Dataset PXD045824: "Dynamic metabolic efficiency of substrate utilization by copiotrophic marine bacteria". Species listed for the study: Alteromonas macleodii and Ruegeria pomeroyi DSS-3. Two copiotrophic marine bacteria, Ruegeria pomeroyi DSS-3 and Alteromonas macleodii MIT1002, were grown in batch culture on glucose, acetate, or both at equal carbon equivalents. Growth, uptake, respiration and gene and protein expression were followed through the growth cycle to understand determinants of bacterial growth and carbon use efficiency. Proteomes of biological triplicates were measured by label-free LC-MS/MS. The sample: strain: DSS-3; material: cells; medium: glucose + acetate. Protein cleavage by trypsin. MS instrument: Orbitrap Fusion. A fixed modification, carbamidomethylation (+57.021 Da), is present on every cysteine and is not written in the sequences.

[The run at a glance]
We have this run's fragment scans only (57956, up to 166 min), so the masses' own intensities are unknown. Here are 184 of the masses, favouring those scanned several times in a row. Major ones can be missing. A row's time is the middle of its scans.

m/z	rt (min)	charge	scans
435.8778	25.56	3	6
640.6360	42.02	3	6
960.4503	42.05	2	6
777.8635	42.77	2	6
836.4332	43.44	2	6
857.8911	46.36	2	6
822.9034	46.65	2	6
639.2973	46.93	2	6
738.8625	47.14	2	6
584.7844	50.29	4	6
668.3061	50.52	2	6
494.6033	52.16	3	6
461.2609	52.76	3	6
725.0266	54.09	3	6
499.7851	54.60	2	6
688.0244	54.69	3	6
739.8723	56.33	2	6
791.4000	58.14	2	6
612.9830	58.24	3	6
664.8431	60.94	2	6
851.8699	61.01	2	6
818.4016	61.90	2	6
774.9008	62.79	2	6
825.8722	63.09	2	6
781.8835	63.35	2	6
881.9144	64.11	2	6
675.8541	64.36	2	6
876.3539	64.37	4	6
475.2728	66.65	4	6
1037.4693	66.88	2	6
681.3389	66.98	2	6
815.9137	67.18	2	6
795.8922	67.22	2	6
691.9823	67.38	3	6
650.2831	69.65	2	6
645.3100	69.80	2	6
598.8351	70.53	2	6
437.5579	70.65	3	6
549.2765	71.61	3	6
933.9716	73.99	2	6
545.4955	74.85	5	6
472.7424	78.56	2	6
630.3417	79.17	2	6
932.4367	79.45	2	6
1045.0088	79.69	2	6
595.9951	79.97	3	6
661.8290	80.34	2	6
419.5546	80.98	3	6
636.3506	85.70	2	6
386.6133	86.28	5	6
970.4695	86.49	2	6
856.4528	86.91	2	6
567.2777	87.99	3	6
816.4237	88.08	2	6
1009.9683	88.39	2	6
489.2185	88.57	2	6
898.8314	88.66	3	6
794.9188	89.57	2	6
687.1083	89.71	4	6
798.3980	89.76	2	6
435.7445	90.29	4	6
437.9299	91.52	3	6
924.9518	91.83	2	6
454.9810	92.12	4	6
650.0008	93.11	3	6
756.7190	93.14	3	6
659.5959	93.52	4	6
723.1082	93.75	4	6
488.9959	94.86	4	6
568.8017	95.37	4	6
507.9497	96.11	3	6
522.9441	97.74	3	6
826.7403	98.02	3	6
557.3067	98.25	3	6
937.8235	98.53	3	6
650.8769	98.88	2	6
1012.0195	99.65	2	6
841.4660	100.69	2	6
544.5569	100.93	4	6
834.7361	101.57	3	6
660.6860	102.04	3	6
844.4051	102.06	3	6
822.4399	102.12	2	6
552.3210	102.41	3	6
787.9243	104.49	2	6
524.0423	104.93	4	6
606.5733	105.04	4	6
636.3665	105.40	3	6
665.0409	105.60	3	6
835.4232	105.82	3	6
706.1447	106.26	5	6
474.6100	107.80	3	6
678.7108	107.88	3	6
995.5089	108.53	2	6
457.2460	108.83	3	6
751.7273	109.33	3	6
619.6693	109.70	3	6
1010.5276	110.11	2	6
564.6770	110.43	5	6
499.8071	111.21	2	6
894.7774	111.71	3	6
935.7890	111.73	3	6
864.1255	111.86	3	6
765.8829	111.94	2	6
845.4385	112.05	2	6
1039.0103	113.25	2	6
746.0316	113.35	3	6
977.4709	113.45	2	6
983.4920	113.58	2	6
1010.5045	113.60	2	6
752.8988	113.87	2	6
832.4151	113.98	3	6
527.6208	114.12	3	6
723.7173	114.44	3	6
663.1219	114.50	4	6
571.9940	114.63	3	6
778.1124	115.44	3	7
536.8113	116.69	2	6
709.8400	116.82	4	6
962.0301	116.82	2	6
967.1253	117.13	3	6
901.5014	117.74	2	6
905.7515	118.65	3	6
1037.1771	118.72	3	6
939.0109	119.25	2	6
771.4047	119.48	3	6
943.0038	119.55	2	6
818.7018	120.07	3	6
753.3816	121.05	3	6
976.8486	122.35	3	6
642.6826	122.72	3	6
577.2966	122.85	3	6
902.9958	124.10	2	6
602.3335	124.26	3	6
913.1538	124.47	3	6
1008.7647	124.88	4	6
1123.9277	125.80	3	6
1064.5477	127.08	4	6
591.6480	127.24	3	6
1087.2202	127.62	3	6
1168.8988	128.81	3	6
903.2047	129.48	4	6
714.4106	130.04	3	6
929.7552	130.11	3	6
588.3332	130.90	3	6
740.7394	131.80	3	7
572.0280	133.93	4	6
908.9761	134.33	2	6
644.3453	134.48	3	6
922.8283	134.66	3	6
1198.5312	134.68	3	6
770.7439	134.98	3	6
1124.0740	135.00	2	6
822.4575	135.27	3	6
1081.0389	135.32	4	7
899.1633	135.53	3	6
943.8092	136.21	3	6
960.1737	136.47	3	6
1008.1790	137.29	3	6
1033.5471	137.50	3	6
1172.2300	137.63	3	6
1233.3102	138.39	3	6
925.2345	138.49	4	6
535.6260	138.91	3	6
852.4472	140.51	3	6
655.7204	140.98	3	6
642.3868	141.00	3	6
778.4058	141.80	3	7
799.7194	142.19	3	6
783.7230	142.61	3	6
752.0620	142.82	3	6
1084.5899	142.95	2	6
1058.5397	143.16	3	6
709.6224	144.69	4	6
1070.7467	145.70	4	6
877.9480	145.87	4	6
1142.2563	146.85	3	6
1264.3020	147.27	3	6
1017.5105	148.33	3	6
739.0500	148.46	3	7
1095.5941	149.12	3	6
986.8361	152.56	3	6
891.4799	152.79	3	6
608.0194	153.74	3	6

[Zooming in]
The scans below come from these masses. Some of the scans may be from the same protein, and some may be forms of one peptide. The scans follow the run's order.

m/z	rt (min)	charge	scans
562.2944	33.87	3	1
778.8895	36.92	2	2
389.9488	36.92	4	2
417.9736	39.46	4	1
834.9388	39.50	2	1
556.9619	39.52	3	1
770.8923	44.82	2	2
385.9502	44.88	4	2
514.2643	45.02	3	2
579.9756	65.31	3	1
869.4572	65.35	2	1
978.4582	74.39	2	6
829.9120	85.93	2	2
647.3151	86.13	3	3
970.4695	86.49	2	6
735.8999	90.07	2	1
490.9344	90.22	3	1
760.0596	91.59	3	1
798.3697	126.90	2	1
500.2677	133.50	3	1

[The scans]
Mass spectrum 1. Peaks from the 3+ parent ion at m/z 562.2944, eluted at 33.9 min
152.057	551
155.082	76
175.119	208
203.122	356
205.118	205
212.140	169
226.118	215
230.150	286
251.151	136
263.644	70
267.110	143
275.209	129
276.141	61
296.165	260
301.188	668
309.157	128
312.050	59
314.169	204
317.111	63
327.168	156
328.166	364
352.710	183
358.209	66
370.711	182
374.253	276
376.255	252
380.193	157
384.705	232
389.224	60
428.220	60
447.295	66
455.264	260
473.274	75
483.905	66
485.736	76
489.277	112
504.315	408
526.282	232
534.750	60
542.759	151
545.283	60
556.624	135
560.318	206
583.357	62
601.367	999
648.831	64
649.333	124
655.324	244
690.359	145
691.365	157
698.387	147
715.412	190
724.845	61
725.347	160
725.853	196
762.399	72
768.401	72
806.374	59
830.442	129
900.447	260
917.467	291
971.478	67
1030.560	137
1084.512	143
First choice: M[+15.9949]KLHELSDNPGATKK (99%)
Protein: Large ribosomal subunit protein uL15 (rplO, Q5LW38)
Peak annotations:
275.21	y2 +KK
376.26	y3 +T
447.30	y4 +A
504.32	y5 +G
601.37	y6 +P
301.19	y6(2+)
715.41	y7 +N
358.21	y7(2+)
830.44	y8 +D
917.47	y9 +S
1030.56	y10 +L
648.83	y12(2+) +HE
276.14	b2 +M[+15.9949]K
389.22	b3 +L
526.28	b4 +H
263.64	b4(2+)
655.32	b5 +E
328.17	b5(2+)
768.40	b6 +L
384.71	b6(2+)
428.22	b7(2+) +S
485.74	b8(2+) +D
1084.51	b9 +N
542.76	b9(2+)
583.36	y6-H2O
698.39	y7-NH3
900.45	y9-NH3
212.14	b2-CH4SO
556.62	precursor-NH3(3+)
155.08	int. PG
226.12	int. PGA
230.15	int. TK
251.15	int. LH
267.11	int. HE
317.11	int. SDN
327.17	int. PGAT
380.19	int. LHE
455.26	int. PGATK

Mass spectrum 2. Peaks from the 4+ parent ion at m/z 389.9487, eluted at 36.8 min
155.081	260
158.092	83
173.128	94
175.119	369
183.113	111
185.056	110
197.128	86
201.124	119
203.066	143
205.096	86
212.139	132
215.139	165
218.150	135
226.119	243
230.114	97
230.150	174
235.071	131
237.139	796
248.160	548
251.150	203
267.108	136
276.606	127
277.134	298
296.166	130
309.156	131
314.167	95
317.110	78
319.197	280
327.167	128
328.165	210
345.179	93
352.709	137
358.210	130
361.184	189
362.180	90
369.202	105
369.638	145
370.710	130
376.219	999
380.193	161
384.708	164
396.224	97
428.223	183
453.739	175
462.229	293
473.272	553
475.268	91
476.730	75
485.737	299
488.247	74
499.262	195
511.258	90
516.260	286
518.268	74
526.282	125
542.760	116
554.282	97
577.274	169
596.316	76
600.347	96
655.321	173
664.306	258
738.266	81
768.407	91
Against scan 1, this peptide measures about 128.10 Da lighter. Shared peaks include that scan's b4, b5, b5(2+), b6, b6(2+), b7(2+), b8(2+) and b9(2+). Shifted by that mass, divided by the ion's charge: that scan's y3 to 248.16 (y2 here), y4 to 319.20 (y3 here), y5 to 376.22 (y4 here), y6 to 473.27 (y5 here), y6(2+) to 237.14 (y5(2+) here).
First choice: M[+15.9949]KLHELSDNPGATK (99%)
Protein: Large ribosomal subunit protein uL15 (rplO, Q5LW38)
Peak annotations:
248.16	y2 +TK
319.20	y3 +A
376.22	y4 +G
473.27	y5 +P
237.14	y5(2+)
526.28	b4
655.32	b5 +E
328.17	b5(2+)
768.41	b6 +L
384.71	b6(2+)
428.22	b7(2+) +S
485.74	b8(2+) +D
542.76	b9(2+) +N
230.15	y2-H2O
358.21	y4-H2O
212.14	b2-CH4SO
476.73	b8-H2O(2+)
155.08	int. PG
173.13	int. LS-CO
183.11	int. LS-H2O
185.06	int. SD-H2O
201.12	int. LS
203.07	int. SD
226.12	int. PGA
230.11	int. GAT
251.15	int. LH
267.11	int. HE
317.11	int. SDN
327.17	int. PGAT
362.18	int. LHE-H2O
380.19	int. LHE
Probable co-eluting peptide: NRVEPITGER (3+, m/z 390.88): y1 175.12, y3 361.18, y4 462.23, b4 499.26, b5 596.32

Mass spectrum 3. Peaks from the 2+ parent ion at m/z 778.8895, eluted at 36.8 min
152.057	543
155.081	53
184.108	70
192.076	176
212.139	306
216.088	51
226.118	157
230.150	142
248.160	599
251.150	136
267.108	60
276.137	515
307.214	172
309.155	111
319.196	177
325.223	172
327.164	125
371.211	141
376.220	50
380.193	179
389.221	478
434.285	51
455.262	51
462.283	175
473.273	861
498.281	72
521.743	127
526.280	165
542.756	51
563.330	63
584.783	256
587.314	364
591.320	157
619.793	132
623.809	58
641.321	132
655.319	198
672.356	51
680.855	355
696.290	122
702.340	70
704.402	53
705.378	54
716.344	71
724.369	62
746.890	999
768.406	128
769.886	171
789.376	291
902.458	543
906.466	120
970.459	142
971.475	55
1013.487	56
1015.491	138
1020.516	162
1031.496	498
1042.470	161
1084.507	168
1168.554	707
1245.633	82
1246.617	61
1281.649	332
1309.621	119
The same neutral mass as scan 2, at another charge and at about the same time. Recurring here: that scan's b4, b5, b6, b9(2+), y2, y3, y4 and y5.
First choice: M[+15.9949]KLHELSDNPGATK (99%)
Protein: Large ribosomal subunit protein uL15 (rplO, Q5LW38)
Peak annotations:
248.16	y2 +TK
319.20	y3 +A
376.22	y4 +G
473.27	y5 +P
587.31	y6 +N
702.34	y7 +D
789.38	y8 +S
902.46	y9 +L
1031.50	y10 +E
1168.55	y11 +H
584.78	y11(2+)
1281.65	y12 +L
641.32	y12(2+)
705.38	y13(2+) +K
276.14	b2 +M[+15.9949]K
389.22	b3 +L
526.28	b4 +H
655.32	b5 +E
768.41	b6 +L
970.46	b8 +SD
1084.51	b9 +N
542.76	b9(2+)
619.79	b11(2+) +PG
1309.62	b12 +A
230.15	y2-H2O
455.26	y5-H2O
1013.49	y10-H2O
212.14	b2-CH4SO
325.22	b3-CH4SO
371.21	b3-H2O
462.28	b4-CH4SO
591.32	b5-CH4SO
906.47	b8-CH4SO
1020.52	b9-CH4SO
498.28	a4
746.89	precursor-CH4SO(2+)
769.89	precursor-H2O(2+)
155.08	int. PG
226.12	int. PGA
251.15	int. LH
267.11	int. HE
327.16	int. PGAT
380.19	int. LHE

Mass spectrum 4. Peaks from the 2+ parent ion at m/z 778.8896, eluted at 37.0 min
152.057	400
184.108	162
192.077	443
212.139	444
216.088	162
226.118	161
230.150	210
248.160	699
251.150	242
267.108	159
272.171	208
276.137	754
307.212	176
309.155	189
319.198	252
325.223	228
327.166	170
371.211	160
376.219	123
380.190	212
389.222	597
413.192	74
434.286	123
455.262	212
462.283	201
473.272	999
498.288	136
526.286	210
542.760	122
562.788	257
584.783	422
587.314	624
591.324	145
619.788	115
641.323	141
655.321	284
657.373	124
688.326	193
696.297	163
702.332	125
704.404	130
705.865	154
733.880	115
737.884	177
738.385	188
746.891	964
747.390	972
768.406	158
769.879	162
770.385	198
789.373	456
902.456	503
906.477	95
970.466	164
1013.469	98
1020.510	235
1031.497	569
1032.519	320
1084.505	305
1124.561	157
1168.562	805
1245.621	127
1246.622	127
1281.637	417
The same precursor as scan 3 and at about the same time. Shared peaks include scan 3's y7, y8, y9, y10, y11, y11(2+), y12 and y12(2+).
First choice: M[+15.9949]KLHELSDNPGATK (99%)
Protein: Large ribosomal subunit protein uL15 (rplO, Q5LW38)
Peak annotations:
248.16	y2 +TK
319.20	y3 +A
376.22	y4 +G
473.27	y5 +P
587.31	y6 +N
702.33	y7 +D
789.37	y8 +S
902.46	y9 +L
1031.50	y10 +E
1168.56	y11 +H
584.78	y11(2+)
1281.64	y12 +L
641.32	y12(2+)
276.14	b2 +M[+15.9949]K
389.22	b3 +L
526.29	b4 +H
655.32	b5 +E
768.41	b6 +L
970.47	b8 +SD
1084.51	b9 +N
542.76	b9(2+)
619.79	b11(2+) +PG
230.15	y2-H2O
455.26	y5-H2O
212.14	b2-CH4SO
325.22	b3-CH4SO
371.21	b3-H2O
462.28	b4-CH4SO
591.32	b5-CH4SO
704.40	b6-CH4SO
1020.51	b9-CH4SO
1245.62	b12-CH4SO
498.29	a4
746.89	precursor-CH4SO(2+)
769.88	precursor-H2O(2+)
770.39	precursor-NH3(2+)
226.12	int. PGA
251.15	int. LH
267.11	int. HE
327.17	int. PGAT
380.19	int. LHE
747.39	precursor-CH4SO(2+) M+1
1246.62	b12-CH4SO M+1

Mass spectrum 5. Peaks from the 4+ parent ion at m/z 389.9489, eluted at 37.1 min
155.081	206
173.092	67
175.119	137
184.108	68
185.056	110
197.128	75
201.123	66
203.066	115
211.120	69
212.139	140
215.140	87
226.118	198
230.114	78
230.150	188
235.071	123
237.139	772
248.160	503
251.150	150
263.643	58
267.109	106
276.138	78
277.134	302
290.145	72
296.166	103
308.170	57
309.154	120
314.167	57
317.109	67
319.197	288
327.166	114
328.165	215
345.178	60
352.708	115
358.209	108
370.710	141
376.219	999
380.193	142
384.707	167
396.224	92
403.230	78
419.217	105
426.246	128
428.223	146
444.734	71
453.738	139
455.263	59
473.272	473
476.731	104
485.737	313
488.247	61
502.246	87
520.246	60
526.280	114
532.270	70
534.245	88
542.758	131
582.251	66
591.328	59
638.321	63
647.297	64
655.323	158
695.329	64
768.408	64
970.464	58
Same precursor as scan 2 and at about the same time. The peaks in common include scan 2's b7(2+), b8(2+), b9(2+), y2, y3, y4, y5 and y5(2+).
First choice: M[+15.9949]KLHELSDNPGATK (99%)
Protein: Large ribosomal subunit protein uL15 (rplO, Q5LW38)
Peak annotations:
248.16	y2 +TK
319.20	y3 +A
376.22	y4 +G
473.27	y5 +P
237.14	y5(2+)
276.14	b2 +M[+15.9949]K
526.28	b4 +LH
263.64	b4(2+)
655.32	b5 +E
328.17	b5(2+)
768.41	b6 +L
384.71	b6(2+)
428.22	b7(2+) +S
970.46	b8 +D
485.74	b8(2+)
542.76	b9(2+) +N
230.15	y2-H2O
358.21	y4-H2O
455.26	y5-H2O
212.14	b2-CH4SO
591.33	b5-CH4SO
419.22	b7-H2O(2+)
476.73	b8-H2O(2+)
534.25	b9-NH3(2+)
155.08	int. PG
173.09	int. AT
185.06	int. SD-H2O
201.12	int. LS
203.07	int. SD
226.12	int. PGA
230.11	int. GAT
251.15	int. LH
267.11	int. HE
317.11	int. SDN
327.17	int. PGAT
380.19	int. LHE
Probable co-eluting peptide: ARPTPDEIDR (3+, m/z 390.53): y1 175.12, y2 290.15, y3 403.23, b4 426.25, y4 532.27, b6 638.32, y5 647.30

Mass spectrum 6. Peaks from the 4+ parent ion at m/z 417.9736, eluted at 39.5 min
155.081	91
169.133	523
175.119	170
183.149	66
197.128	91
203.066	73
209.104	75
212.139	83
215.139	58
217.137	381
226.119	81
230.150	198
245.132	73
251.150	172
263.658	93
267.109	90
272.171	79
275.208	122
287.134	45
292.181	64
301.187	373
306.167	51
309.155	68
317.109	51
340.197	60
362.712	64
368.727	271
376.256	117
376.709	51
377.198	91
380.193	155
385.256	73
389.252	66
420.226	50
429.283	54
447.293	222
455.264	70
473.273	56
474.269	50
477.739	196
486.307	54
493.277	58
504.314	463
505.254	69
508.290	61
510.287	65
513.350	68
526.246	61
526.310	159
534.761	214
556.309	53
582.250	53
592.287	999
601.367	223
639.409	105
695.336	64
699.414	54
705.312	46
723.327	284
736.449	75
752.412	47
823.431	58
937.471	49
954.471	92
Compared with scan 1, this peptide measures about 16.00 Da lighter. Shared peaks include that scan's y2, y3, y4, y5, y6 and y6(2+). Moved by the same mass, divided by the ion's charge: scan 1's b4 to 510.29, b6 to 752.41, b6(2+) to 376.71, b7(2+) to 420.23, b8(2+) to 477.74.
First choice: MKLHELSDNPGATKK (99%)
Protein: Large ribosomal subunit protein uL15 (rplO, Q5LW38)
Peak annotations:
275.21	y2 +KK
376.26	y3 +T
447.29	y4 +A
504.31	y5 +G
601.37	y6 +P
301.19	y6(2+)
510.29	b4
752.41	b6 +EL
376.71	b6(2+)
420.23	b7(2+) +S
954.47	b8 +D
477.74	b8(2+)
534.76	b9(2+) +N
429.28	y4-H2O
486.31	y5-H2O
292.18	y6-H2O(2+)
526.25	b9-NH3(2+)
226.12	int. PGA
317.11	int. SDN
380.19	int. LHE
455.26	int. PGATK
493.28	int. LHEL
508.29	int. KLHE

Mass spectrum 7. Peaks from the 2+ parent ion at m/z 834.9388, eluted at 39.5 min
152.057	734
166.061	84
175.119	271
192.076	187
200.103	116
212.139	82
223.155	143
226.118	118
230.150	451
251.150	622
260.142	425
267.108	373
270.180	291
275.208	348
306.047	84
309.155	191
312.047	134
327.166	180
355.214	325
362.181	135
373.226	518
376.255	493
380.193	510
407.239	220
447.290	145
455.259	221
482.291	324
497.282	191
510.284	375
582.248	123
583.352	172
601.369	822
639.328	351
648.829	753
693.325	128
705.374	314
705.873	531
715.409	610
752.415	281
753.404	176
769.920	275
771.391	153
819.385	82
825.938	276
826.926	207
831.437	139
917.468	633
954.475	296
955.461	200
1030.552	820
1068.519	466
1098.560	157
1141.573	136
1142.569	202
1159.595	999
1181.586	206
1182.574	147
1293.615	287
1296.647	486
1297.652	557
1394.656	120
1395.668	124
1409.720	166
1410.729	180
The same neutral mass as scan 6, in a different charge state and at about the same time. Recurring here: scan 6's b4, b6, b8, y2, y3, y4 and y6.
First choice: MKLHELSDNPGATKK (99%)
Protein: Large ribosomal subunit protein uL15 (rplO, Q5LW38)
Peak annotations:
275.21	y2 +KK
376.26	y3 +T
447.29	y4 +A
601.37	y6 +PG
715.41	y7 +N
917.47	y9 +SD
1030.55	y10 +L
1159.60	y11 +E
1296.65	y12 +H
648.83	y12(2+)
1409.72	y13 +L
705.37	y13(2+)
260.14	b2 +MK
373.23	b3 +L
510.28	b4 +H
639.33	b5 +E
752.42	b6 +L
954.48	b8 +SD
1068.52	b9 +N
1293.62	b12 +PGA
1394.66	b13 +T
583.35	y6-H2O
1141.57	y11-H2O
1142.57	y11-NH3
355.21	b3-H2O
482.29	a4
825.94	precursor-H2O(2+)
212.14	int. TK-H2O
223.16	int. LH-CO
226.12	int. PGA
230.15	int. TK
251.15	int. LH
267.11	int. HE
327.17	int. PGAT
362.18	int. LHE-H2O
380.19	int. LHE
455.26	int. PGATK
705.87	y13(2+) M+1
1297.65	y12 M+1
1395.67	b13 M+1
1410.73	y13 M+1

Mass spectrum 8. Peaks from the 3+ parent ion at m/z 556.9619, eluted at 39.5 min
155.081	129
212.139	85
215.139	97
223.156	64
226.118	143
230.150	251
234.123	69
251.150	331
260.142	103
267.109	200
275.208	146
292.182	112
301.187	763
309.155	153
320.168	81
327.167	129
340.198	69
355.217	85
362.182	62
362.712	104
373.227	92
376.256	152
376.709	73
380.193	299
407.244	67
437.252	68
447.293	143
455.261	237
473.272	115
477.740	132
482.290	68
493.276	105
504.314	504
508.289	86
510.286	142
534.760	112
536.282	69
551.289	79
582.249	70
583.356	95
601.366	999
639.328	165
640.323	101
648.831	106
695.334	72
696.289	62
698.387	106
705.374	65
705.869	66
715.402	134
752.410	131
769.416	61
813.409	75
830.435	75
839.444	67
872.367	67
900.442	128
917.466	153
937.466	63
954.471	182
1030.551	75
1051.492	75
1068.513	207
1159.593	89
The same neutral mass as scan 7, at another charge and at about the same time. The peaks in common include scan 7's y4, y6, y7, y9, y10, y11, y12(2+) and y13(2+).
First choice: MKLHELSDNPGATKK (99%)
Protein: Large ribosomal subunit protein uL15 (rplO, Q5LW38)
Peak annotations:
275.21	y2 +KK
376.26	y3 +T
447.29	y4 +A
504.31	y5 +G
601.37	y6 +P
301.19	y6(2+)
715.40	y7 +N
830.44	y8 +D
917.47	y9 +S
1030.55	y10 +L
1159.59	y11 +E
648.83	y12(2+) +H
705.37	y13(2+) +L
769.42	y14(2+) +K
260.14	b2 +MK
373.23	b3 +L
510.29	b4 +H
639.33	b5 +E
320.17	b5(2+)
752.41	b6 +L
376.71	b6(2+)
839.44	b7 +S
954.47	b8 +D
477.74	b8(2+)
1068.51	b9 +N
534.76	b9(2+)
583.36	y6-H2O
292.18	y6-H2O(2+)
698.39	y7-NH3
813.41	y8-NH3
900.44	y9-NH3
640.32	y12-NH3(2+)
355.22	b3-H2O
1051.49	b9-NH3
482.29	a4
551.29	precursor-NH3(3+)
155.08	int. PG
212.14	int. TK-H2O
223.16	int. LH-CO
226.12	int. PGA
230.15	int. TK
251.15	int. LH
267.11	int. HE
327.17	int. PGAT
362.18	int. LHE-H2O
380.19	int. LHE
455.26	int. PGATK
493.28	int. LHEL
508.29	int. KLHE

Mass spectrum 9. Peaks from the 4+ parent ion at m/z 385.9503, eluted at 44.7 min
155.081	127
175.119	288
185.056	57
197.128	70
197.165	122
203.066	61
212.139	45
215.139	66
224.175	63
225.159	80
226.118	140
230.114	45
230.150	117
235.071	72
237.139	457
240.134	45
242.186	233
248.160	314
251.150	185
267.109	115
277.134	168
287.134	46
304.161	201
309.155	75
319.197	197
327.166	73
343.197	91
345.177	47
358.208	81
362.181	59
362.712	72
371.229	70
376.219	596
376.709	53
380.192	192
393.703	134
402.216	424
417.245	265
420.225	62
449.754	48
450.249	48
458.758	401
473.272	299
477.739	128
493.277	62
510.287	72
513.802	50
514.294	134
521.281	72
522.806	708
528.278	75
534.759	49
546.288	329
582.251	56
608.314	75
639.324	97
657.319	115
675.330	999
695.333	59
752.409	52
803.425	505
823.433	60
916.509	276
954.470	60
Relative to scan 3, the neutral mass is about 15.99 Da lighter. Shared peaks include that scan's y2, y3, y4 and y5. Shifted by that mass, divided by the ion's charge: that scan's b4 to 510.29, b5 to 639.32, b6 to 752.41, b8 to 954.47, b9(2+) to 534.76.
First choice: MKLHELSDNPGATK (99%)
Protein: Large ribosomal subunit protein uL15 (rplO, Q5LW38)
Peak annotations:
248.16	y2 +TK
319.20	y3 +A
376.22	y4 +G
473.27	y5 +P
237.14	y5(2+)
510.29	b4
639.32	b5 +E
752.41	b6 +L
376.71	b6(2+)
420.23	b7(2+) +S
954.47	b8 +D
477.74	b8(2+)
534.76	b9(2+) +N
230.15	y2-H2O
358.21	y4-H2O
226.12	int. PGA
230.11	int. GAT
327.17	int. PGAT
362.18	int. LHE-H2O
380.19	int. LHE
493.28	int. LHEL
Probable co-eluting peptide: LKLKEEIER (3+, m/z 386.57): y1 175.12, b2 242.19, y2 304.16, y3 417.25, y4 546.29, y5 675.33, y6 803.43, y7 916.51

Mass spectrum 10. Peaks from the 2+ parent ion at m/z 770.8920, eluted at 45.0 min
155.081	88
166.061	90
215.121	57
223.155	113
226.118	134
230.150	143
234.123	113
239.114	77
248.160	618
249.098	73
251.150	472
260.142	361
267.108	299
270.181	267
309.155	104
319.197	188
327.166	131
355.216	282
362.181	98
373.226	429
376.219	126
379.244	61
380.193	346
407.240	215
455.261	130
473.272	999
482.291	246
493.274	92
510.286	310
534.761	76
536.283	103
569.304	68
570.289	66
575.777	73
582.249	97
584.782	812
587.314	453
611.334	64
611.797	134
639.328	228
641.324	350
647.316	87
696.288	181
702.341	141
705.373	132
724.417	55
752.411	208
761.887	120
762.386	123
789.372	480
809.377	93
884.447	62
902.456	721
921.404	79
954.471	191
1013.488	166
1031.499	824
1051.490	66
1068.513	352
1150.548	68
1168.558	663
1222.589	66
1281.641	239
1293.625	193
Same neutral mass as scan 9, at another charge and at about the same time. The peaks in common include that scan's b5, b6, b8, b9(2+), y2, y3, y4 and y5.
First choice: MKLHELSDNPGATK (99%)
Protein: Large ribosomal subunit protein uL15 (rplO, Q5LW38)
Peak annotations:
248.16	y2 +TK
319.20	y3 +A
376.22	y4 +G
473.27	y5 +P
587.31	y6 +N
702.34	y7 +D
789.37	y8 +S
902.46	y9 +L
1031.50	y10 +E
1168.56	y11 +H
584.78	y11(2+)
1281.64	y12 +L
641.32	y12(2+)
705.37	y13(2+) +K
260.14	b2 +MK
373.23	b3 +L
510.29	b4 +H
639.33	b5 +E
752.41	b6 +L
954.47	b8 +SD
1068.51	b9 +N
534.76	b9(2+)
1222.59	b11 +PG
611.80	b11(2+)
1293.63	b12 +A
647.32	b12(2+)
230.15	y2-H2O
455.26	y5-H2O
569.30	y6-H2O
570.29	y6-NH3
884.45	y9-H2O
1013.49	y10-H2O
1150.55	y11-H2O
575.78	y11-H2O(2+)
355.22	b3-H2O
1051.49	b9-NH3
482.29	a4
611.33	a5
724.42	a6
761.89	precursor-H2O(2+)
762.39	precursor-NH3(2+)
155.08	int. PG
223.16	int. LH-CO
226.12	int. PGA
239.11	int. HE-CO
249.10	int. HE-H2O
251.15	int. LH
267.11	int. HE
327.17	int. PGAT
362.18	int. LHE-H2O
379.24	int. KLH
380.19	int. LHE
493.27	int. LHEL

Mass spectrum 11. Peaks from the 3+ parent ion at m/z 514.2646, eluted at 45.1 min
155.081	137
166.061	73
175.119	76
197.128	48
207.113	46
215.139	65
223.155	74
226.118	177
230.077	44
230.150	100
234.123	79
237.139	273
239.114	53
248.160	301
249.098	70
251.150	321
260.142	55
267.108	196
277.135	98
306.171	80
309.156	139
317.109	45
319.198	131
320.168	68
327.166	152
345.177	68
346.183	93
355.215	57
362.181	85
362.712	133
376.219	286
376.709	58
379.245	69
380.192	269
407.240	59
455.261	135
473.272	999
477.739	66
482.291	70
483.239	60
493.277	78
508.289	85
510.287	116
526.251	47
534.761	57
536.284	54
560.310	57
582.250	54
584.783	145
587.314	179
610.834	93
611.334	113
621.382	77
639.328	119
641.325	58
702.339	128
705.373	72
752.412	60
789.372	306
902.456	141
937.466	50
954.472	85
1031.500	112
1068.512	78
The same neutral mass as scan 9, at another charge and at about the same time. Shared peaks include that scan's b8, b8(2+), b9(2+), y2, y3, y4, y5 and y5(2+).
First choice: MKLHELSDNPGATK (99%)
Protein: Large ribosomal subunit protein uL15 (rplO, Q5LW38)
Peak annotations:
248.16	y2 +TK
319.20	y3 +A
376.22	y4 +G
473.27	y5 +P
237.14	y5(2+)
587.31	y6 +N
702.34	y7 +D
789.37	y8 +S
902.46	y9 +L
1031.50	y10 +E
584.78	y11(2+) +H
641.33	y12(2+) +L
705.37	y13(2+) +K
260.14	b2 +MK
510.29	b4 +LH
639.33	b5 +E
320.17	b5(2+)
752.41	b6 +L
376.71	b6(2+)
954.47	b8 +SD
477.74	b8(2+)
1068.51	b9 +N
534.76	b9(2+)
230.15	y2-H2O
455.26	y5-H2O
355.22	b3-H2O
526.25	b9-NH3(2+)
482.29	a4
611.33	a5
155.08	int. PG
223.16	int. LH-CO
226.12	int. PGA
230.08	int. DN
239.11	int. HE-CO
249.10	int. HE-H2O
251.15	int. LH
267.11	int. HE
317.11	int. SDN
327.17	int. PGAT
362.18	int. LHE-H2O
379.25	int. KLH
380.19	int. LHE
493.28	int. LHEL
508.29	int. KLHE

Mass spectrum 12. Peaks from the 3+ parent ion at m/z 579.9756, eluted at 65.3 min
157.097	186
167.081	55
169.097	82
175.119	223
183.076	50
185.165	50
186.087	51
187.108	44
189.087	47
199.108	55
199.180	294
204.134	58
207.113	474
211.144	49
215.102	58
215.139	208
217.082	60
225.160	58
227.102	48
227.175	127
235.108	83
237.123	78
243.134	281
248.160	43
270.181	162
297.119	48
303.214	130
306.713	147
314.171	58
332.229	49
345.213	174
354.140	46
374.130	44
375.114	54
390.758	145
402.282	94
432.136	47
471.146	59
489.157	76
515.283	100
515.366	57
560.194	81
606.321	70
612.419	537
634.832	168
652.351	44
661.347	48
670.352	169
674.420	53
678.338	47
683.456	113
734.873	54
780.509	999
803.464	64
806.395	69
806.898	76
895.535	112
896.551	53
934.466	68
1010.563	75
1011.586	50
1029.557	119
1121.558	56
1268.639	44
First choice: GVLEAGGGSDDPAPLVKR (99%)
Protein: YicC family protein (SPO1944, Q5LS26)
Peak annotations:
175.12	y1 +R
303.21	y2 +K
402.28	y3 +V
515.37	y4 +L
612.42	y5 +P
306.71	y5(2+)
683.46	y6 +A
780.51	y7 +P
390.76	y7(2+)
895.54	y8 +D
1010.56	y9 +D
606.32	y12(2+) +GGS
634.83	y13(2+) +G
670.35	y14(2+) +A
734.87	y15(2+) +E
157.10	b2 +GV
270.18	b3 +L
661.35	y14-H2O(2+)
169.10	int. PA
186.09	int. AGG
211.14	int. PL
215.14	int. LE-CO
243.13	int. LE
314.17	int. LEA
375.11	int. GSDD

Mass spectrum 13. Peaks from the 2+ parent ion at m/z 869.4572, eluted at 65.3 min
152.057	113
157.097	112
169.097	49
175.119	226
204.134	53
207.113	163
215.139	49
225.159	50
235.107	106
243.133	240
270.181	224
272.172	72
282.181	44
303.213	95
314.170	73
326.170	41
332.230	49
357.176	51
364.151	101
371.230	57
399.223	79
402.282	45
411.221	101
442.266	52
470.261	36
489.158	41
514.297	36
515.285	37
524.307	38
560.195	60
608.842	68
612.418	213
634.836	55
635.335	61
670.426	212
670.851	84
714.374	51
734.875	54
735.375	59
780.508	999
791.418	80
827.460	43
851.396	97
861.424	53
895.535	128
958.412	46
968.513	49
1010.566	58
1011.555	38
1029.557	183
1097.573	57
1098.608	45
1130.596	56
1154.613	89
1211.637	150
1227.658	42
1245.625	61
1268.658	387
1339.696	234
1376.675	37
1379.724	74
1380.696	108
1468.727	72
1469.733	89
The same neutral mass as scan 12, at another charge and at about the same time. Shared peaks include that scan's y2, y3, y5, y7, y8, y9, y13(2+) and y15(2+).
First choice: GVLEAGGGSDDPAPLVKR (99%)
Protein: YicC family protein (SPO1944, Q5LS26)
Peak annotations:
175.12	y1 +R
303.21	y2 +K
402.28	y3 +V
612.42	y5 +PL
780.51	y7 +PA
895.54	y8 +D
1010.57	y9 +D
1154.61	y11 +GS
1211.64	y12 +G
1268.66	y13 +G
634.84	y13(2+)
1339.70	y14 +A
1468.73	y15 +E
734.88	y15(2+)
791.42	y16(2+) +L
157.10	b2 +GV
270.18	b3 +L
399.22	b4 +E
470.26	b5 +A
958.41	b11
371.23	a4
442.27	a5
169.10	int. PA
215.14	int. LE-CO
243.13	int. LE
282.18	int. APL
314.17	int. LEA
635.34	y13(2+) M+1
735.38	y15(2+) M+1
1469.73	y15 M+1

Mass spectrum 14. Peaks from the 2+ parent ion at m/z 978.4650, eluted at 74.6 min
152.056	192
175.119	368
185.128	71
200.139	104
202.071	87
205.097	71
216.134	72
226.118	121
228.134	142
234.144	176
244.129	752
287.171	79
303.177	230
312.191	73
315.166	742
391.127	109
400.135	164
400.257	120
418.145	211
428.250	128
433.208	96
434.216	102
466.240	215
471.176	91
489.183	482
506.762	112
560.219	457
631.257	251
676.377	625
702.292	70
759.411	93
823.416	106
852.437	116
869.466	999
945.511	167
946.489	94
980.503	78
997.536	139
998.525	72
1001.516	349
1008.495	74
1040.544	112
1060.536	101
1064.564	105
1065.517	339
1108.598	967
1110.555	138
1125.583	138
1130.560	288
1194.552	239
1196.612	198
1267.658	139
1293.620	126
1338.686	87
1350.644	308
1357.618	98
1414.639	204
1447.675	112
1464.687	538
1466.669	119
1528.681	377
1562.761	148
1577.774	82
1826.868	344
First choice: SGVAINGYEGGQM[+15.9949]PLYQR (99%)
Protein: Large ribosomal subunit protein uL15 (rplO, Q5LW38)
Peak annotations:
175.12	y1 +R
303.18	y2 +Q
466.24	y3 +Y
676.38	y5 +PL
823.42	y6 +M[+15.9949]
1008.50	y8 +GQ
1065.52	y9 +G
1194.55	y10 +E
1357.62	y11 +Y
1414.64	y12 +G
1528.68	y13 +N
244.13	b3 +SGV
315.17	b4 +A
428.25	b5 +I
759.41	y6-CH4SO
1001.52	y9-CH4SO
1130.56	y10-CH4SO
1293.62	y11-CH4SO
1350.64	y12-CH4SO
1464.69	y13-CH4SO
1577.77	y14-CH4SO
226.12	b3-H2O
216.13	a3
287.17	a4
400.26	a5
228.13	int. GVA

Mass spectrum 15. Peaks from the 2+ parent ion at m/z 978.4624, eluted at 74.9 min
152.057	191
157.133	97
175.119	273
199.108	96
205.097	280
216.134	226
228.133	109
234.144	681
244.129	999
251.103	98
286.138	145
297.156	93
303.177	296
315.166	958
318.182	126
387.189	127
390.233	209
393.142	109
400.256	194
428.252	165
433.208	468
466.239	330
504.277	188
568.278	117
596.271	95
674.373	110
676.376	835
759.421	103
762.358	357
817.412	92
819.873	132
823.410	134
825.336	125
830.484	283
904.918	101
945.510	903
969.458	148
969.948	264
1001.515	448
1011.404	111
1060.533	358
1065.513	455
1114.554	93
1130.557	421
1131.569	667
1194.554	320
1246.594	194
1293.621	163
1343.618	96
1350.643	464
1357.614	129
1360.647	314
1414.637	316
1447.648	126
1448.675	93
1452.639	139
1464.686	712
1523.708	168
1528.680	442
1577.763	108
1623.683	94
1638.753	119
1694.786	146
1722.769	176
The same precursor as scan 14 and at about the same time. Shared peaks include that scan's y3, y5, y6, y9, y10, y11, y12 and y13.
First choice: SGVAINGYEGGQM[+15.9949]PLYQR (90%)
Protein: Large ribosomal subunit protein uL15 (rplO, Q5LW38)
Peak annotations:
175.12	y1 +R
303.18	y2 +Q
466.24	y3 +Y
676.38	y5 +PL
823.41	y6 +M[+15.9949]
1065.51	y9 +GGQ
1194.55	y10 +E
1357.61	y11 +Y
1414.64	y12 +G
1528.68	y13 +N
244.13	b3 +SGV
315.17	b4 +A
428.25	b5 +I
1001.52	y9-CH4SO
1130.56	y10-CH4SO
1293.62	y11-CH4SO
1350.64	y12-CH4SO
1464.69	y13-CH4SO
1577.76	y14-CH4SO
1694.79	y15-H2O
297.16	b4-H2O
216.13	a3
400.26	a5
969.46	precursor-H2O(2+)
969.95	precursor-NH3(2+)
228.13	int. GVA

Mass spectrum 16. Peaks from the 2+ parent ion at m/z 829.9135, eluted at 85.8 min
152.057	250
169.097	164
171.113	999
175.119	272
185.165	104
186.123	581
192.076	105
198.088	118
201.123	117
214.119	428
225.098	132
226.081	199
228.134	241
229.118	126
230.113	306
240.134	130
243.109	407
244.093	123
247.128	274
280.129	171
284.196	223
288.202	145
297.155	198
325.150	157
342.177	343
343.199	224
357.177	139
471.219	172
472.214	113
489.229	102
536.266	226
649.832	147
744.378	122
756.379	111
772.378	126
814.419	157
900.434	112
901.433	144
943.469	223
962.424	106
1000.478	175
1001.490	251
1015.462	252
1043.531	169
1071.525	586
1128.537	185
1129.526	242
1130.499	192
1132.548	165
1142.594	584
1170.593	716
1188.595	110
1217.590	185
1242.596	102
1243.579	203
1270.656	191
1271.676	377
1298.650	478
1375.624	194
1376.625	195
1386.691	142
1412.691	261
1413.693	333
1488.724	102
First choice: AVIDQMREQVQNVE (99%)
Protein: YicC family protein (SPO1944, Q5LS26)
Peak annotations:
247.13	y2 +VE
489.23	y4 +QN
1001.49	y8
1132.55	y9 +M
1375.62	y11 +DQ
1488.72	y12 +I
171.11	b2 +AV
284.20	b3 +I
814.42	b7
943.47	b8 +E
1071.53	b9 +Q
536.27	b9(2+)
1170.59	b10 +V
1298.65	b11 +Q
649.83	b11(2+)
1412.69	b12 +N
756.38	b13(2+) +V
229.12	y2-H2O
471.22	y4-H2O
1242.60	y10-H2O
1243.58	y10-NH3
1043.53	a9
1142.59	a10
1270.66	a11
342.18	int. VQN
357.18	int. IDQ
1376.63	y11 M+1
1413.69	b12 M+1

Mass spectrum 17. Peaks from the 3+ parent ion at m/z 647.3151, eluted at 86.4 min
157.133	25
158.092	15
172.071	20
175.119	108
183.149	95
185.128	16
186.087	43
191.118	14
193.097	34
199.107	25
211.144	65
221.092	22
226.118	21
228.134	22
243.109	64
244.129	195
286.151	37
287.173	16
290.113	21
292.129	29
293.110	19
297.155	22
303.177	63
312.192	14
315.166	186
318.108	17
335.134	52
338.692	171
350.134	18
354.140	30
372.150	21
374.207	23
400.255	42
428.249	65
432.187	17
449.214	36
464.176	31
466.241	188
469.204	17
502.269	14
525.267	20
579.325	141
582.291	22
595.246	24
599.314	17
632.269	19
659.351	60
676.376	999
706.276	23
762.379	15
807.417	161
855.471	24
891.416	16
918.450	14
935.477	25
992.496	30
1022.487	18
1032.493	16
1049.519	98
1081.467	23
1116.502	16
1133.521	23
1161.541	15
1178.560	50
Compared with scan 15, this peptide measures about 15.99 Da lighter. The peaks in common include scan 15's b3, b4, b5, y1, y2, y3 and y5. Shifted by that mass: scan 15's y6 to 807.42, y9 to 1049.52, y10 to 1178.56.
First choice: SGVAINGYEGGQMPLYQR (99%)
Protein: Large ribosomal subunit protein uL15 (rplO, Q5LW38)
Peak annotations:
175.12	y1 +R
303.18	y2 +Q
466.24	y3 +Y
579.33	y4 +L
676.38	y5 +P
338.69	y5(2+)
807.42	y6 +M
935.48	y7 +Q
992.50	y8 +G
1049.52	y9 +G
525.27	y9(2+)
1178.56	y10 +E
244.13	b3 +SGV
315.17	b4 +A
428.25	b5 +I
599.31	b7 +NG
762.38	b8 +Y
891.42	b9 +E
1133.52	b12 +GGQ
158.09	y1-NH3
286.15	y2-NH3
449.21	y3-NH3
659.35	y5-NH3
918.45	y7-NH3
1032.49	y9-NH3
1161.54	y10-NH3
226.12	b3-H2O
297.16	b4-H2O
582.29	b7-NH3
1116.50	b12-NH3
287.17	a4
400.26	a5
157.13	int. AI-CO
172.07	int. NG
183.15	int. PL-CO
185.13	int. AI
186.09	int. GQ
193.10	int. GY-CO
211.14	int. PL
221.09	int. GY
228.13	int. IN
243.11	int. GGQ
292.13	int. YQ
335.13	int. NGY
350.13	int. GYE
372.15	int. EGGQ
374.21	int. PLY
464.18	int. NGYE
502.27	int. PLYQ

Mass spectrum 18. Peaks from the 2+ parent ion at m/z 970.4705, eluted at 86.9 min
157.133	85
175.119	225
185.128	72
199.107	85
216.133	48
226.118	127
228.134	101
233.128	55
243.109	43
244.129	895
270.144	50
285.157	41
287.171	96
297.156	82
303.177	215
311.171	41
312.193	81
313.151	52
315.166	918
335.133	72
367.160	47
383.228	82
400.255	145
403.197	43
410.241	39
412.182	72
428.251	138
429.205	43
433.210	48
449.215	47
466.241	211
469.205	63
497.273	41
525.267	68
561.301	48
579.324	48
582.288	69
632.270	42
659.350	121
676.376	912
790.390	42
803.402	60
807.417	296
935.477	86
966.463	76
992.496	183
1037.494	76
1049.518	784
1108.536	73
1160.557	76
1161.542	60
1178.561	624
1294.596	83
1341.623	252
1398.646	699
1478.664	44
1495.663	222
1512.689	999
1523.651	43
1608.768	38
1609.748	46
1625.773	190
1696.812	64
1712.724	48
The same neutral mass as scan 17, at another charge. Shared peaks include scan 17's y4, y5, y6, y7, y8, y9, y9(2+) and y10.
First choice: SGVAINGYEGGQMPLYQR (99%)
Protein: Large ribosomal subunit protein uL15 (rplO, Q5LW38)
Peak annotations:
175.12	y1 +R
303.18	y2 +Q
466.24	y3 +Y
579.32	y4 +L
676.38	y5 +P
807.42	y6 +M
935.48	y7 +Q
992.50	y8 +G
1049.52	y9 +G
525.27	y9(2+)
1178.56	y10 +E
1341.62	y11 +Y
1398.65	y12 +G
1512.69	y13 +N
1625.77	y14 +I
1696.81	y15 +A
244.13	b3 +SGV
315.17	b4 +A
428.25	b5 +I
449.22	y3-NH3
659.35	y5-NH3
790.39	y6-NH3
1160.56	y10-H2O
1161.54	y10-NH3
1495.66	y13-NH3
226.12	b3-H2O
297.16	b4-H2O
410.24	b5-H2O
582.29	b7-NH3
216.13	a3
287.17	a4
400.26	a5
157.13	int. AI-CO
185.13	int. AI
228.13	int. IN
243.11	int. GGQ
285.16	int. ING
335.13	int. NGY

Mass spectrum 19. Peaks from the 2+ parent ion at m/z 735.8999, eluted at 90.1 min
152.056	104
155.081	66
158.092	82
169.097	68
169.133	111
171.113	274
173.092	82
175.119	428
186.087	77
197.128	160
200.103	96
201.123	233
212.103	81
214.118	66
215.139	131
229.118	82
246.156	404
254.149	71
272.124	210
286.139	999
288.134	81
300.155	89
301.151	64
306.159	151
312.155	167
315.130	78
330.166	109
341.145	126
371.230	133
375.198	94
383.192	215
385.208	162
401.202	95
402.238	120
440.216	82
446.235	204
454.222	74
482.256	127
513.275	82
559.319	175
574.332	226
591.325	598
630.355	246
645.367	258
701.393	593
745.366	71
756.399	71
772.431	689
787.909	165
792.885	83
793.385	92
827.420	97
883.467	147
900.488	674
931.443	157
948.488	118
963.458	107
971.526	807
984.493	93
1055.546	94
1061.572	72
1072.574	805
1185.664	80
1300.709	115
First choice: VADLTAQAAALAEAR (99%)
Protein: YicC family protein (SPO1944, Q5LS26)
Peak annotations:
175.12	y1 +R
246.16	y2 +A
375.20	y3 +E
446.24	y4 +A
559.32	y5 +L
630.36	y6 +A
701.39	y7 +A
772.43	y8 +A
900.49	y9 +Q
971.53	y10 +A
1072.57	y11 +T
1185.66	y12 +L
171.11	b2 +VA
286.14	b3 +D
158.09	y1-NH3
883.47	y9-NH3
1055.55	y11-NH3
482.26	b5-H2O
155.08	int. TA-H2O
173.09	int. TA
197.13	int. LT-H2O
200.10	int. AQ
201.12	int. DL-CO
215.14	int. LT
229.12	int. DL
272.12	int. AEA
300.16	int. ADL
301.15	int. TAQ
312.16	int. DLT-H2O
330.17	int. DLT
385.21	int. ALAE
401.20	int. ADLT
Probable co-eluting peptide: AAAGTFIPVSTELGGKDPGYVR (3+, m/z 736.05): b3 214.12, y5 591.33, y9 948.49, y10 1061.57

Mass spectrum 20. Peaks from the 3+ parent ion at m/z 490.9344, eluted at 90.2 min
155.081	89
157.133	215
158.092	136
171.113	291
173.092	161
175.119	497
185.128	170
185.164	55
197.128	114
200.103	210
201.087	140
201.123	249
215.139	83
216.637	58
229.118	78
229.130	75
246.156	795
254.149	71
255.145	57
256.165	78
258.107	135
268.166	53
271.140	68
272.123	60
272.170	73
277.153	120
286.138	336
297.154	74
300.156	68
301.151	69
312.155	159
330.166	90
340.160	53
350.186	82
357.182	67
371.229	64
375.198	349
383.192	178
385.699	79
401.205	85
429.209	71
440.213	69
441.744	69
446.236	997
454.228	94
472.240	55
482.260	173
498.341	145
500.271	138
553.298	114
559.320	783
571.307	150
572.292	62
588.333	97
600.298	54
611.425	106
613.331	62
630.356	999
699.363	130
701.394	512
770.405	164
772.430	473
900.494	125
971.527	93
Same neutral mass as scan 19, in a different charge state and at about the same time. The peaks in common include that scan's y3, y4, y5, y6, y7, y8, y9 and y10.
First choice: VADLTAQAAALAEAR (99%)
Protein: YicC family protein (SPO1944, Q5LS26)
Peak annotations:
175.12	y1 +R
246.16	y2 +A
375.20	y3 +E
446.24	y4 +A
559.32	y5 +L
630.36	y6 +A
701.39	y7 +A
772.43	y8 +A
900.49	y9 +Q
971.53	y10 +A
171.11	b2 +VA
286.14	b3 +D
500.27	b5 +LT
571.31	b6 +A
699.36	b7 +Q
770.41	b8 +A
158.09	y1-NH3
229.13	y2-NH3
429.21	y4-NH3
613.33	y6-NH3
441.74	y9-H2O(2+)
482.26	b5-H2O
553.30	b6-H2O
155.08	int. TA-H2O
157.13	int. AL-CO
173.09	int. TA
185.13	int. AL
197.13	int. LT-H2O
200.10	int. AQ
201.09	int. AE
201.12	int. DL-CO
215.14	int. LT
229.12	int. DL
256.17	int. AAL
271.14	int. AQA
272.12	int. AEA
300.16	int. ADL
301.15	int. TAQ
312.16	int. DLT-H2O
330.17	int. DLT
401.21	int. ADLT

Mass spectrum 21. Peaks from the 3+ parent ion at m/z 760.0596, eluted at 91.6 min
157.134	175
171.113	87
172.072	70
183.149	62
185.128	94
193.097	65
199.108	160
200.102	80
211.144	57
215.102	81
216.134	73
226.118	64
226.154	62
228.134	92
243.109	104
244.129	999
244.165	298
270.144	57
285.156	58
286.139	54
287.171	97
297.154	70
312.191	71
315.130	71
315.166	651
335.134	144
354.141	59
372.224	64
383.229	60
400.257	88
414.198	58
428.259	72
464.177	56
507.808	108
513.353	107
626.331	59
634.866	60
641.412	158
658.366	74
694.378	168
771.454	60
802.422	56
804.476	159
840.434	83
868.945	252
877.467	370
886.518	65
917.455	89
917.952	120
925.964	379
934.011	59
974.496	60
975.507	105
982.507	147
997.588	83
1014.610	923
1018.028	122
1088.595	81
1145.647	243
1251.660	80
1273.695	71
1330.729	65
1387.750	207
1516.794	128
Compared with scan 18, this peptide measures about 338.23 Da heavier. Shared peaks include scan 18's b3 and b4. Shifted by that mass: scan 18's y1 to 513.35 (y4 here), y2 to 641.41 (y5 here), y3 to 804.48 (y6 here), y5 to 1014.61 (y8 here), y6 to 1145.65 (y9 here).
First choice: SGVAINGYEGGQMPLYQRLPK (99%)
Protein: Large ribosomal subunit protein uL15 (rplO, Q5LW38)
Peak annotations:
244.17	y2 +PK
513.35	y4 +RL
641.41	y5 +Q
804.48	y6 +Y
1014.61	y8 +PL
507.81	y8(2+)
1145.65	y9 +M
1273.70	y10 +Q
1330.73	y11 +G
1387.75	y12 +G
694.38	y12(2+)
1516.79	y13 +E
840.43	y14(2+) +Y
868.95	y15(2+) +G
925.96	y16(2+) +N
982.51	y17(2+) +I
1018.03	y18(2+) +A
244.13	b3 +SGV
315.17	b4 +A
226.15	y2-H2O
997.59	y8-NH3
917.46	y16-NH3(2+)
226.12	b3-H2O
297.15	b4-H2O
216.13	a3
287.17	a4
157.13	int. AI-CO
171.11	int. VA
172.07	int. NG
183.15	int. PL-CO
185.13	int. AI
211.14	int. PL
228.13	int. IN
243.11	int. GGQ
285.16	int. ING
335.13	int. NGY
464.18	int. NGYE
658.37	int. PLYQR
771.45	int. PLYQRL
917.95	y16-NH3(2+) M+1

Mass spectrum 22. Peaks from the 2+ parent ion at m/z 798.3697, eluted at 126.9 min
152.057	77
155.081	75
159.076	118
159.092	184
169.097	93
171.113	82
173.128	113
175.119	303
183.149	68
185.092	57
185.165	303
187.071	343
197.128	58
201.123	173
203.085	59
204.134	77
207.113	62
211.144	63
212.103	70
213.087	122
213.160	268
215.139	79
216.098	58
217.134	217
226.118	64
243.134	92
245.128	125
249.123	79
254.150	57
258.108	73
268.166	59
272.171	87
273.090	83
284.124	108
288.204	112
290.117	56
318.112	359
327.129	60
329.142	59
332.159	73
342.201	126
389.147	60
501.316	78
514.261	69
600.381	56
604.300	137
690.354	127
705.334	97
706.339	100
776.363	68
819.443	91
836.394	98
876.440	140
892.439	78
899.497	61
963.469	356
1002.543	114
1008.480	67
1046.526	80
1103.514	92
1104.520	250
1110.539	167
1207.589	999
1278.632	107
First choice: GEMAPFSWSWELR (99%)
Protein: YicC family protein (SPO1944, Q5LS26)
Peak annotations:
175.12	y1 +R
288.20	y2 +L
690.35	y5 +SWE
876.44	y6 +W
963.47	y7 +S
1110.54	y8 +F
1207.59	y9 +P
604.30	y9(2+)
1278.63	y10 +A
705.33	y11(2+) +M
187.07	b2 +GE
318.11	b3 +M
389.15	b4 +A
159.08	a2
290.12	a3
169.10	int. AP
203.09	int. MA
215.14	int. EL-CO
217.13	int. PF-CO
243.13	int. EL
245.13	int. PF
332.16	int. PFS
159.09	W immonium

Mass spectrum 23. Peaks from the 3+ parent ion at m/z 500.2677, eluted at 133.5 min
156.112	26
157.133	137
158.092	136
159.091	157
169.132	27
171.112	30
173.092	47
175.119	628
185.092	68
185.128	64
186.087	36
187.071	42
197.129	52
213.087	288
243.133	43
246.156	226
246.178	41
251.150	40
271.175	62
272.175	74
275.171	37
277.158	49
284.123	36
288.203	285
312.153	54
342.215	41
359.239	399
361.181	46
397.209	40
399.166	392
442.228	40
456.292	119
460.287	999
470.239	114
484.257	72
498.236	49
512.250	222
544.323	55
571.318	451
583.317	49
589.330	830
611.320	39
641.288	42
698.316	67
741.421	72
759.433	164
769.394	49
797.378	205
First choice: VPDWLEGLETAIR (99%)
Protein: YicC family protein (SPO1944, Q5LS26)
Peak annotations:
175.12	y1 +R
288.20	y2 +I
359.24	y3 +A
460.29	y4 +T
589.33	y5 +E
759.43	y7 +GL
197.13	b2 +VP
312.15	b3 +D
498.24	b4 +W
611.32	b5 +L
797.38	b7 +EG
158.09	y1-NH3
271.18	y2-NH3
342.22	y3-NH3
571.32	y5-H2O
741.42	y7-H2O
169.13	a2
470.24	a4
157.13	int. AI-CO
171.11	int. GL
173.09	int. TA
185.09	int. PD-CO
185.13	int. AI
187.07	int. EG
213.09	int. PD
243.13	int. LE
399.17	int. PDW
512.25	int. PDWL
641.29	int. PDWLE
698.32	int. PDWLEG
159.09	W immonium

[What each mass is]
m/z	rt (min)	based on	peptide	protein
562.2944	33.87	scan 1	M[+15.9949]KLHELSDNPGATKK	rplO
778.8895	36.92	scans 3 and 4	M[+15.9949]KLHELSDNPGATK	rplO
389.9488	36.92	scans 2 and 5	M[+15.9949]KLHELSDNPGATK	rplO
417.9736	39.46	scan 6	MKLHELSDNPGATKK	rplO
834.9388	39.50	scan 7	MKLHELSDNPGATKK	rplO
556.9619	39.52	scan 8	MKLHELSDNPGATKK	rplO
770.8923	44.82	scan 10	MKLHELSDNPGATK	rplO
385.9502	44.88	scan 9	MKLHELSDNPGATK	rplO
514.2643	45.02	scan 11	MKLHELSDNPGATK	rplO
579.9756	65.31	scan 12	GVLEAGGGSDDPAPLVKR	YicC family protein (Q5LS26)
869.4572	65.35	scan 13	GVLEAGGGSDDPAPLVKR	YicC family protein (Q5LS26)
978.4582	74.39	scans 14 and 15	SGVAINGYEGGQM[+15.9949]PLYQR	rplO
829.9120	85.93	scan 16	AVIDQMREQVQNVE	YicC family protein (Q5LS26)
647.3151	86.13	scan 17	SGVAINGYEGGQMPLYQR	rplO
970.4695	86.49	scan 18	SGVAINGYEGGQMPLYQR	rplO
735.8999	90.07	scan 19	VADLTAQAAALAEAR	YicC family protein (Q5LS26)
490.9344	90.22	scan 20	VADLTAQAAALAEAR	YicC family protein (Q5LS26)
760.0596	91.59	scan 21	SGVAINGYEGGQMPLYQRLPK	rplO
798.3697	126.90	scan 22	GEMAPFSWSWELR	YicC family protein (Q5LS26)
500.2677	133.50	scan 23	VPDWLEGLETAIR	YicC family protein (Q5LS26)

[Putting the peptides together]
- Scans 1, 2, 3, 4, 5, 6, 7, 8, 9, 10, 11, 14, 15, 17, 18 and 21: 4 peptides of Large ribosomal subunit protein uL15 (rplO, Q5LW38). These scans cover residues 1-15 and 42-62 of its 157 residues.
- Scans 12, 13, 16, 19, 20, 22 and 23: 5 peptides of YicC family protein (SPO1944, Q5LS26). These scans cover residues 13-25, 38-50, 118-135, 169-183 and 283-296 of its 296 residues.